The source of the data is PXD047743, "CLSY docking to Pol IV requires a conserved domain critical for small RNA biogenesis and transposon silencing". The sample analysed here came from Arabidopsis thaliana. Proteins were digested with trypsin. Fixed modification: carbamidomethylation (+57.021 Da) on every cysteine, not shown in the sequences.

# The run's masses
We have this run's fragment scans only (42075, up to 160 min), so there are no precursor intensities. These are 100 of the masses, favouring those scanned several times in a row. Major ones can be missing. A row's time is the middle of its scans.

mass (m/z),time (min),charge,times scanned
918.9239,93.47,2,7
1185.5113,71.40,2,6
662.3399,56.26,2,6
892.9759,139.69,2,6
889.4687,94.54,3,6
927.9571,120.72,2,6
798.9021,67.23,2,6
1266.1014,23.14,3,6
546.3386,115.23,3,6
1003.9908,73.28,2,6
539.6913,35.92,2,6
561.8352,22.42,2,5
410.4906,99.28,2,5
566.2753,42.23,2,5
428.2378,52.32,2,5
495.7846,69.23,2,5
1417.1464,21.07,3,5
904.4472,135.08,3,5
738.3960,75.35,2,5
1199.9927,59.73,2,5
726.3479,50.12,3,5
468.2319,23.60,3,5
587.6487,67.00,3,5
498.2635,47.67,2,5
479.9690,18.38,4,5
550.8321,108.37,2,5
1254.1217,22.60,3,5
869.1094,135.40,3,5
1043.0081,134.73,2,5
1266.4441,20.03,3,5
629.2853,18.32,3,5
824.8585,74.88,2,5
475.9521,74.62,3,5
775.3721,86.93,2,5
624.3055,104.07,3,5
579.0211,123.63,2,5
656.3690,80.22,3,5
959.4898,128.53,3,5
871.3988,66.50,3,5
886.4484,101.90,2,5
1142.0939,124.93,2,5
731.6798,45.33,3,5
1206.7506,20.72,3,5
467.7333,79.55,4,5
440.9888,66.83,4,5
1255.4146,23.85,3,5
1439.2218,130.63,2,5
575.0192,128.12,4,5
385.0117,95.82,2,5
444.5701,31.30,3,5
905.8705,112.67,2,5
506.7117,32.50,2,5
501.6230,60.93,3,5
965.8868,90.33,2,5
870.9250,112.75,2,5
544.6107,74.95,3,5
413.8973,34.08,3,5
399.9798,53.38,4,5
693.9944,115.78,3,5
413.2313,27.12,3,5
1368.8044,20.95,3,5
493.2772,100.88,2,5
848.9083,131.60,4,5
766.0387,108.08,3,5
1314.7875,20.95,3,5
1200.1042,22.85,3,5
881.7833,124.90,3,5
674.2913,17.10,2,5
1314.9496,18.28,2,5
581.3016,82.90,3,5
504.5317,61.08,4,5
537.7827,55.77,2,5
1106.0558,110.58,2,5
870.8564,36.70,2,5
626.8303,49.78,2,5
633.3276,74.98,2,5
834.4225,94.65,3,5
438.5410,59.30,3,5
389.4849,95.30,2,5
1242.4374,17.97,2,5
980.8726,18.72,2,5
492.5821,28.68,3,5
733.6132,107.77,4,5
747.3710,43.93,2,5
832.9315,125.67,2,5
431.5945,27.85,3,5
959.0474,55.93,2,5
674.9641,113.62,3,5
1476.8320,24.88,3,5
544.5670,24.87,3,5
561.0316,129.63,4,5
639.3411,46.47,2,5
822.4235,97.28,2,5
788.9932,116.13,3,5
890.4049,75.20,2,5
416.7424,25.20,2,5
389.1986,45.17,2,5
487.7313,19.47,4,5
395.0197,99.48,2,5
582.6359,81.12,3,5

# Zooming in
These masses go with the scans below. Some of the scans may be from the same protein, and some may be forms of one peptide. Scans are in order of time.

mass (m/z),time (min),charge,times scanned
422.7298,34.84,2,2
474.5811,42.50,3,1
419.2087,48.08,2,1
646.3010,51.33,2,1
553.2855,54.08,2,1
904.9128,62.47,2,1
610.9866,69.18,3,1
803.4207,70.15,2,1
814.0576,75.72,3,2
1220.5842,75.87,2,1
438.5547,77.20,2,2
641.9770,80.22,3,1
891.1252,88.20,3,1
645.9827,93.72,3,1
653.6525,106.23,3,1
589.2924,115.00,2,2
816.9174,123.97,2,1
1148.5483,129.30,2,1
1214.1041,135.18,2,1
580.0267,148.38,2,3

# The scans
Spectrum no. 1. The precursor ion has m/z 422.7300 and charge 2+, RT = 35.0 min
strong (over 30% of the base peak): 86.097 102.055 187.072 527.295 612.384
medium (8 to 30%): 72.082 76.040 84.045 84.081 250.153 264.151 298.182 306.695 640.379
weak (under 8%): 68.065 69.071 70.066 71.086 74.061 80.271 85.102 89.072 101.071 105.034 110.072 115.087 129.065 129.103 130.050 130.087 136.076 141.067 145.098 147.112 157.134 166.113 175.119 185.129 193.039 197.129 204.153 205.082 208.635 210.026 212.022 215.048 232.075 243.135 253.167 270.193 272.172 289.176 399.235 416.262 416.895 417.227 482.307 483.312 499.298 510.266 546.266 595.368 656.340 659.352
Shortlist:
  LREQIEG	strong, 95%
Source protein: Large ribosomal subunit protein eL43y (RPL37AC, Q8RXU5)
Peak annotations: 76.040 (y1), 84.045 (immonium E-H2O), 86.097 (immonium L/I), 101.071 (immonium Q), 102.055 (immonium E), 187.072 (y2-H2O), 205.082 (y2), 243.135 (internal IE), 253.167 (b2-NH3), 264.151 (b4²⁺), 270.193 (b2), 399.235 (b3), 499.298 (a4), 510.266 (b4-NH3), 527.295 (b4), 612.384 (a5), 640.379 (b5)

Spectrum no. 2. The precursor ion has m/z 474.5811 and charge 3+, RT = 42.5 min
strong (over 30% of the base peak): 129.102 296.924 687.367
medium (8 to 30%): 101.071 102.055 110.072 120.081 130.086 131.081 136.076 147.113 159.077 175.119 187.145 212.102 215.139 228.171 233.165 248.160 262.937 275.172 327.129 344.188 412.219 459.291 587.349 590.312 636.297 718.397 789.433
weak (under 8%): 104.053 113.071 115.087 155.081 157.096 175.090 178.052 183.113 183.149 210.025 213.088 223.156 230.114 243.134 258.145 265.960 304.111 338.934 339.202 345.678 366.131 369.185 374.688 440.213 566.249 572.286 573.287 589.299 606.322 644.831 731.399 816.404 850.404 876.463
Shortlist:
  VKYSQEPDNITK	very strong, 99%
Source protein: Large ribosomal subunit protein uL22z (RPL17A, Q93VI3)
Peak annotations: 101.071 (immonium Q), 102.055 (immonium E), 129.102 (y1-H2O), 130.086 (y1-NH3), 136.076 (immonium Y), 147.113 (y1), 228.171 (b2), 248.160 (y2), 327.129 (internal PDN), 344.188 (y6²⁺), 440.213 (internal PDNI), 573.287 (y5-NH3), 589.299 (b5-NH3), 590.312 (y5), 606.322 (b5), 687.367 (y6), 816.404 (y7)

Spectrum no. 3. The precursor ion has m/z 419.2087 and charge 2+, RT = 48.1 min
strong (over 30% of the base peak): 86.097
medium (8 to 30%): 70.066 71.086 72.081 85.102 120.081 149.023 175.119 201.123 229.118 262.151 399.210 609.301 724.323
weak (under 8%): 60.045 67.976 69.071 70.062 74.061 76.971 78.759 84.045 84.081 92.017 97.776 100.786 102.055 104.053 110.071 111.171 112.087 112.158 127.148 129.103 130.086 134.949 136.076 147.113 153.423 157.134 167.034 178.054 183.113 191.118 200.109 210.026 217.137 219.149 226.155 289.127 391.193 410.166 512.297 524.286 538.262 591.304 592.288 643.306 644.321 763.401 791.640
Shortlist:
  IDAFESR	very strong, 99%
Source protein: Inositol transporter 4 (INT4, O23492)
Peak annotations: 60.045 (immonium S), 84.045 (immonium E-H2O), 86.097 (immonium L/I), 102.055 (immonium E), 112.087 (immonium R-NH3), 120.081 (immonium F), 175.119 (y1), 201.123 (a2), 229.118 (b2), 262.151 (y2), 391.193 (y3), 538.262 (y4), 609.301 (y5), 724.323 (y6)

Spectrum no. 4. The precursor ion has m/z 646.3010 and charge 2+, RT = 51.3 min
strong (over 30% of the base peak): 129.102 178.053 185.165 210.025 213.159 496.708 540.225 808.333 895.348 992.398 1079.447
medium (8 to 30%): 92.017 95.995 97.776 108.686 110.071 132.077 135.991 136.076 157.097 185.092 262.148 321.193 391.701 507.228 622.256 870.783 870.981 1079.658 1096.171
Shortlist:
  LVSPSGEDMNSR	very strong, 99%
Source protein: DNA mismatch repair protein MSH2 (AT9943_LOCUS11399, A0A7G2ELM2)
Peak annotations: 157.097 (internal SP-CO), 185.092 (internal SP), 185.165 (a2), 213.159 (b2), 262.148 (y2), 496.708 (y9²⁺), 507.228 (y4), 540.225 (y10²⁺), 622.256 (y5), 808.333 (y7), 895.348 (y8), 992.398 (y9), 1079.447 (y10)

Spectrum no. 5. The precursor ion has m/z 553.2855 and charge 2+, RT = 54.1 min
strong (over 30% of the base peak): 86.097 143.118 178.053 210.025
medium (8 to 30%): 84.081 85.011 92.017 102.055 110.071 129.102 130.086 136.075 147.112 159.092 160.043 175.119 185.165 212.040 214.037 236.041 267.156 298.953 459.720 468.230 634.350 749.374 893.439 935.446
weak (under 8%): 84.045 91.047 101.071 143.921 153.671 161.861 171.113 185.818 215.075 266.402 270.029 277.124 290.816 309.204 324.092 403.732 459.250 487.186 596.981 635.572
Shortlist:
  GIWDTTEKR	very strong, 98%
Source protein: Lysophospholipid acyltransferase 1 (LPCAT1, F4IDU4)
Peak annotations: 84.045 (immonium E-H2O), 84.081 (immonium K-NH3), 86.097 (immonium L/I), 102.055 (immonium E), 143.118 (a2), 159.092 (immonium W), 171.113 (b2), 175.119 (y1), 267.156 (y4²⁺), 459.720 (y7-NH3²⁺), 468.230 (y7²⁺), 634.350 (y5), 749.374 (y6), 935.446 (y7)

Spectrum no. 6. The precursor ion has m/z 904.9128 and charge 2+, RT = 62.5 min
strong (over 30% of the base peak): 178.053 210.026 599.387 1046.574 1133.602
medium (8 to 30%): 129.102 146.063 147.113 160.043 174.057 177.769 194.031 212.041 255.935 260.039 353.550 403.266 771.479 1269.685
Shortlist:
  [+42.0106]-MEGSGGDSGSMATPVQKK	strong, 90%
Source protein: Protein RER1B (RER1B, O48671)
Peak annotations: 129.102 (y1-H2O), 146.063 (a1), 147.113 (y1), 174.057 (b1), 403.266 (y3), 599.387 (y5), 771.479 (y7), 1046.574 (y10), 1133.602 (y11)

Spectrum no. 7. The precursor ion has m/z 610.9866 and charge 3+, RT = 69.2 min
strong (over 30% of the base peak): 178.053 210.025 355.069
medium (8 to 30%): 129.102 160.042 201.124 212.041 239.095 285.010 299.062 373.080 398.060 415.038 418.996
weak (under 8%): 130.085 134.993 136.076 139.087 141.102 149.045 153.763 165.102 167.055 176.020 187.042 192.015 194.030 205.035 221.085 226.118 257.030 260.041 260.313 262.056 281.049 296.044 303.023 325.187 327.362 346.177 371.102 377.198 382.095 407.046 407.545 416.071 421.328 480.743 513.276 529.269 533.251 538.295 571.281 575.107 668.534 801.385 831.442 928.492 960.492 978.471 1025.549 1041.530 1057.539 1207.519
Shortlist: no confident match

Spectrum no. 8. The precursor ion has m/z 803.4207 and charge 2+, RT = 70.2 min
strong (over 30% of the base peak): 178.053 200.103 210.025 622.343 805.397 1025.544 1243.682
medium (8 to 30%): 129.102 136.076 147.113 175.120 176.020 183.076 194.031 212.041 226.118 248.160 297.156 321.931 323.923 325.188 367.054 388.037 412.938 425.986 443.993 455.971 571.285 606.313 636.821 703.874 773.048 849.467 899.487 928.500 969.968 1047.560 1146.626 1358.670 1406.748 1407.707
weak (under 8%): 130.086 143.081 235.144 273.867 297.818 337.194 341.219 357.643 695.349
Shortlist:
  AQYPVVDRNPAFTK	very strong, 99%
Source protein: At4g16450 (DL4250W, Q84W12)
Peak annotations: 129.102 (y1-H2O), 130.086 (y1-NH3), 136.076 (immonium Y), 147.113 (y1), 183.076 (b2-NH3), 200.103 (b2), 248.160 (y2), 606.313 (b11²⁺), 622.343 (y11²⁺), 703.874 (y12²⁺), 1047.560 (y9), 1146.626 (y10), 1243.682 (y11), 1358.670 (b12), 1406.748 (y12)

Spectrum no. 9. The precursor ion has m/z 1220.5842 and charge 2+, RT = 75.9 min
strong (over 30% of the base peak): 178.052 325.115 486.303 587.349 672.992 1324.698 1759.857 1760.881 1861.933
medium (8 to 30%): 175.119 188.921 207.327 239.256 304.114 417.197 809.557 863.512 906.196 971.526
Shortlist:
  STDLYTSSSSSPQQQQQTPTIR	strong, 90%
Source protein: ER membrane protein complex subunit 10 (At1g65270, A0A654EWV8)
Peak annotations: 175.119 (y1), 304.114 (b3), 417.197 (b4), 486.303 (y4), 587.349 (y5), 971.526 (y8), 1324.698 (y11), 1759.857 (y16)

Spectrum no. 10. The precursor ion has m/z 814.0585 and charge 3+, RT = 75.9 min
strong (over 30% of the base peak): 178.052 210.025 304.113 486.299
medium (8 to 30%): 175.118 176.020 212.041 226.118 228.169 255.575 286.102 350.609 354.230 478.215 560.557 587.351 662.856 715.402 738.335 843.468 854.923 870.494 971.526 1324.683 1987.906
Same neutral mass as scan 9, at another charge and at about the same time. Shared peaks include that scan's b3, y1, y4, y5, y8 and y11.
Shortlist:
  STDLYTSSSSSPQQQQQTPTIR	strong, 90%
Source protein: ER membrane protein complex subunit 10 (At1g65270, A0A654EWV8)
Peak annotations: 175.118 (y1), 226.118 (internal PQ), 286.102 (b3-H2O), 304.113 (b3), 486.299 (y4), 587.351 (y5), 662.856 (y11²⁺), 715.402 (y6), 843.468 (y7), 971.526 (y8), 1324.683 (y11)

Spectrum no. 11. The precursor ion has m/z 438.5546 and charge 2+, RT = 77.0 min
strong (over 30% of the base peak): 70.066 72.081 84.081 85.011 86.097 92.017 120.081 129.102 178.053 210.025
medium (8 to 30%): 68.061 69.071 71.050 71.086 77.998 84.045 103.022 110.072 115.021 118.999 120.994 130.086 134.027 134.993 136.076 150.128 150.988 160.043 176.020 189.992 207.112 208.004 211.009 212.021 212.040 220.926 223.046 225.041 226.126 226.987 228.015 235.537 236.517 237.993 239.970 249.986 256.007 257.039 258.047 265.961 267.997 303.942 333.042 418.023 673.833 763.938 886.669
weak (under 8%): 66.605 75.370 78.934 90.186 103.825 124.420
Shortlist: no confident match

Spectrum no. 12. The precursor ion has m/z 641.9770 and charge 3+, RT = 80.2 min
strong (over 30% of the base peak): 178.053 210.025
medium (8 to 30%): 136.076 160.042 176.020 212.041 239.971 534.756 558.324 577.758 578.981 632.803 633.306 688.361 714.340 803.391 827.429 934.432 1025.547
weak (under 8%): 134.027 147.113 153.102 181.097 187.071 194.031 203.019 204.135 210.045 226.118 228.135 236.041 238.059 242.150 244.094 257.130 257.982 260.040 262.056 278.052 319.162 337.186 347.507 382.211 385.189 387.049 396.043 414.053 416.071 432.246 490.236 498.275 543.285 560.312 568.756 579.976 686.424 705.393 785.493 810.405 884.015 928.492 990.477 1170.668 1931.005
Shortlist:
  ADAEKAQLYMDGAQIDGK	very strong, 99%
Source protein: Serine/arginine-rich splicing factor SR45 (SR45, Q9SEE9)
Peak annotations: 136.076 (immonium Y), 147.113 (y1), 187.071 (b2), 204.135 (y2), 244.094 (internal DGA), 319.162 (y3), 432.246 (y4), 688.361 (y7), 714.340 (b7), 803.391 (y8), 810.405 (b8-NH3), 827.429 (b8), 934.432 (y9)

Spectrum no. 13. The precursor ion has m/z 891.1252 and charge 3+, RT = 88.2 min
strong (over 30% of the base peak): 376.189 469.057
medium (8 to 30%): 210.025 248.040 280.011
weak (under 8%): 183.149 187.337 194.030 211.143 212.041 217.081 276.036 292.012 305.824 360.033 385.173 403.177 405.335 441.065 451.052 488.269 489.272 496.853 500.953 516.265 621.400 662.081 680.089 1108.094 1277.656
Shortlist: no confident match

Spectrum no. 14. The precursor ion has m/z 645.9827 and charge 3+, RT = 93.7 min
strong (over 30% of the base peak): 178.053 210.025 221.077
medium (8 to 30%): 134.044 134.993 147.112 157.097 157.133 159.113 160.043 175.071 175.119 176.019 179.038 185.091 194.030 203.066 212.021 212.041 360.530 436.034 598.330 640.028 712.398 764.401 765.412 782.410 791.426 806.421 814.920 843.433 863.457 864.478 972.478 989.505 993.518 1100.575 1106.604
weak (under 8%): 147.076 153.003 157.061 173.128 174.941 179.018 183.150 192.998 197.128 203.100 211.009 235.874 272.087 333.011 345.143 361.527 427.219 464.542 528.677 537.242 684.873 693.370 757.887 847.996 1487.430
Shortlist:
  ALERLEMEKLATAGDSSD	strong, 90%
Source protein: hypothetical protein (AT9943_LOCUS9219, A0A7G2EJD8)
Peak annotations: 134.044 (y1), 157.133 (a2), 203.066 (y2-H2O), 221.077 (y2), 345.143 (internal TAGD), 598.330 (b10-H2O²⁺), 684.873 (b12-NH3²⁺), 693.370 (b12²⁺), 712.398 (b6), 814.920 (b15²⁺), 843.433 (b7), 972.478 (b8), 1100.575 (b9)

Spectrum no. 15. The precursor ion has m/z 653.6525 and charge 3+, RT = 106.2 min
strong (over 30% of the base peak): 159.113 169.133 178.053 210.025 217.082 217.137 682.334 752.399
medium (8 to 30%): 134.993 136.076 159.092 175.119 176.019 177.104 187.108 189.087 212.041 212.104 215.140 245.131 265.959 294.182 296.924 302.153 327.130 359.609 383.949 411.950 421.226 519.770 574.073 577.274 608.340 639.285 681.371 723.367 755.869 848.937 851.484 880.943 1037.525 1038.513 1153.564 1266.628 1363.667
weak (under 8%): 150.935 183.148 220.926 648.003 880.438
Shortlist:
  LMGFFPNDGEVASYQKR	very strong, 99%
Source protein: At4g16450 (DL4250W, Q84W12)
Peak annotations: 136.076 (immonium Y), 175.119 (y1), 217.137 (a2), 245.131 (b2), 302.153 (b3), 327.130 (internal PND), 681.371 (y5), 682.334 (y12²⁺), 752.399 (y6), 755.869 (y13²⁺), 851.484 (y7), 1037.525 (y9), 1266.628 (y11), 1363.667 (y12)

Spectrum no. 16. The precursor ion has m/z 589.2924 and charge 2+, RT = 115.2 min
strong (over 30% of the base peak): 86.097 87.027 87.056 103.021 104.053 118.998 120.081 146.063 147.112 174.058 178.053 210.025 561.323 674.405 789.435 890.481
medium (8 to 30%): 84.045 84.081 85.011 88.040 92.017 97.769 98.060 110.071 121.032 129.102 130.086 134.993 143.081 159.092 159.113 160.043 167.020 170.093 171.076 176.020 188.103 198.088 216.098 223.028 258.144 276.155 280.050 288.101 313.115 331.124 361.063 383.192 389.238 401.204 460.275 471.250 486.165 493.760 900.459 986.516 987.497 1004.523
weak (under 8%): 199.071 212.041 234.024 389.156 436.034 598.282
Shortlist:
  [+42.0106]-MNTDITALEK	very strong, 99%
Source protein: At4g16450 (DL4250W, Q84W12)
Peak annotations: 84.045 (immonium E-H2O), 84.081 (immonium K-NH3), 86.097 (immonium L/I), 87.056 (immonium N), 88.040 (immonium D), 104.053 (immonium M), 129.102 (y1-H2O), 130.086 (y1-NH3), 146.063 (a1), 147.112 (y1), 174.058 (b1), 188.103 (internal NT-CO), 198.088 (internal NT-H2O), 216.098 (internal NT), 258.144 (y2-H2O), 276.155 (y2), 288.101 (b2), 313.115 (internal NTD-H2O), 331.124 (internal NTD), 389.238 (y3), 401.204 (internal DITA), 460.275 (y4), 486.165 (b4-H2O), 493.760 (y9-H2O²⁺), 561.323 (y5), 674.405 (y6), 789.435 (y7), 890.481 (y8), 986.516 (y9-H2O), 987.497 (y9-NH3), 1004.523 (y9)

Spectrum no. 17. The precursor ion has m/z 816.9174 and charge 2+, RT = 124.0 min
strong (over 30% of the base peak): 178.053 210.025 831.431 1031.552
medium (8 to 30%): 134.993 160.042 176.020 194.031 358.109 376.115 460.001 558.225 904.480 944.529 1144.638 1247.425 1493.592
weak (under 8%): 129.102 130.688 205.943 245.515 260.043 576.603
Shortlist:
  EMDLLSIPSNTGSLR	strong, 90%
Source protein: Callose synthase 10 (CALS10, Q9SJM0)
Peak annotations: 358.109 (b3-H2O), 376.115 (b3), 831.431 (y8), 944.529 (y9), 1031.552 (y10), 1144.638 (y11)

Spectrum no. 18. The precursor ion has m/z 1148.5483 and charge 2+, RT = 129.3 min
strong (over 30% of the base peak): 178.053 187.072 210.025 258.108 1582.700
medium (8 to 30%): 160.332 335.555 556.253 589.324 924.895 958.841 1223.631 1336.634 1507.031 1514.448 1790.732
Shortlist:
  GEAIQTIDMNQDNYLEEAIK as its M+1 isotope	strong, 90%
Source protein: Callose synthase 10 (CALS10, Q9SJM0)
Peak annotations: 187.072 (b2), 258.108 (b3), 589.324 (y5), 1336.634 (y11), 1582.700 (y13)

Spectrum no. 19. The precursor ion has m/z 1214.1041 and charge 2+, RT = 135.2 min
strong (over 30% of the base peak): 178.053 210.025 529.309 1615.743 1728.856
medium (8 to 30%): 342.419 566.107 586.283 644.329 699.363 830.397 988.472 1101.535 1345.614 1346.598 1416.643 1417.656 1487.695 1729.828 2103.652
Shortlist:
  ATNIDAILQAADEIQSEDPSVAR	strong, 90%
Source protein: Callose synthase 10 (CALS10, Q9SJM0)
Peak annotations: 529.309 (y5), 586.283 (b6), 644.329 (y6), 699.363 (b7), 988.472 (y9), 1101.535 (y10), 1345.614 (y12), 1416.643 (y13), 1417.656 (y13 isotope), 1487.695 (y14), 1615.743 (y15), 1728.856 (y16)

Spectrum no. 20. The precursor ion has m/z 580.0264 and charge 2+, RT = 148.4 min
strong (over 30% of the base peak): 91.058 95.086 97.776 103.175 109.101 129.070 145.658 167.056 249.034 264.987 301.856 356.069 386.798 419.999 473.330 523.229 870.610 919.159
Shortlist: none found

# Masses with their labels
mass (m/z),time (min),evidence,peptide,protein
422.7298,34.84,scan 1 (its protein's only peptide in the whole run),LREQIEG,RPL37AC (rests on one peptide)
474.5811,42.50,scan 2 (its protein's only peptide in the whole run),VKYSQEPDNITK,RPL17A (rests on one peptide)
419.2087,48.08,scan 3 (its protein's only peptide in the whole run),IDAFESR,INT4 (rests on one peptide)
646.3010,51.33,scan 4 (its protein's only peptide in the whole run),LVSPSGEDMNSR,DNA mismatch repair protein MSH2 (A0A7G2ELM2) (rests on one peptide)
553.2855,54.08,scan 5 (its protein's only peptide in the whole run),GIWDTTEKR,LPCAT1 (rests on one peptide)
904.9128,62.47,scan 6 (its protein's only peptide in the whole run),[+42.0106]-MEGSGGDSGSMATPVQKK,RER1B (rests on one peptide)
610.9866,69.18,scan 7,no label,-
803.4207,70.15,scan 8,AQYPVVDRNPAFTK,At4g16450 (Q84W12)
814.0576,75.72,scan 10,STDLYTSSSSSPQQQQQTPTIR,ER membrane protein complex subunit 10 (A0A654EWV8)
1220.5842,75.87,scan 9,STDLYTSSSSSPQQQQQTPTIR,ER membrane protein complex subunit 10 (A0A654EWV8)
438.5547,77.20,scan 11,no label,-
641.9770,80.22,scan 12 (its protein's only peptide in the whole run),ADAEKAQLYMDGAQIDGK,SR45 (rests on one peptide)
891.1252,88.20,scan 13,no label,-
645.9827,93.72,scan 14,ALERLEMEKLATAGDSSD,hypothetical protein (A0A7G2EJD8)
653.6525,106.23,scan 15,LMGFFPNDGEVASYQKR,At4g16450 (Q84W12)
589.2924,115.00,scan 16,[+42.0106]-MNTDITALEK,At4g16450 (Q84W12)
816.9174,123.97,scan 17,EMDLLSIPSNTGSLR,CALS10
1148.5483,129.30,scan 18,GEAIQTIDMNQDNYLEEAIK as its M+1 isotope,CALS10
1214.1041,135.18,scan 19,ATNIDAILQAADEIQSEDPSVAR,CALS10
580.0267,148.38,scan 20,no label,-

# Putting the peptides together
- Scans 8, 15 and 16: 3 peptides of At4g16450 (DL4250W, Q84W12). These scans cover residues 1-24 and 85-101 of its 106 residues.
- Scans 17, 18 and 19: 3 peptides of Callose synthase 10 (CALS10, Q9SJM0). These scans cover residues 46-68, 825-839 and 1293-1312 of its 1904 residues.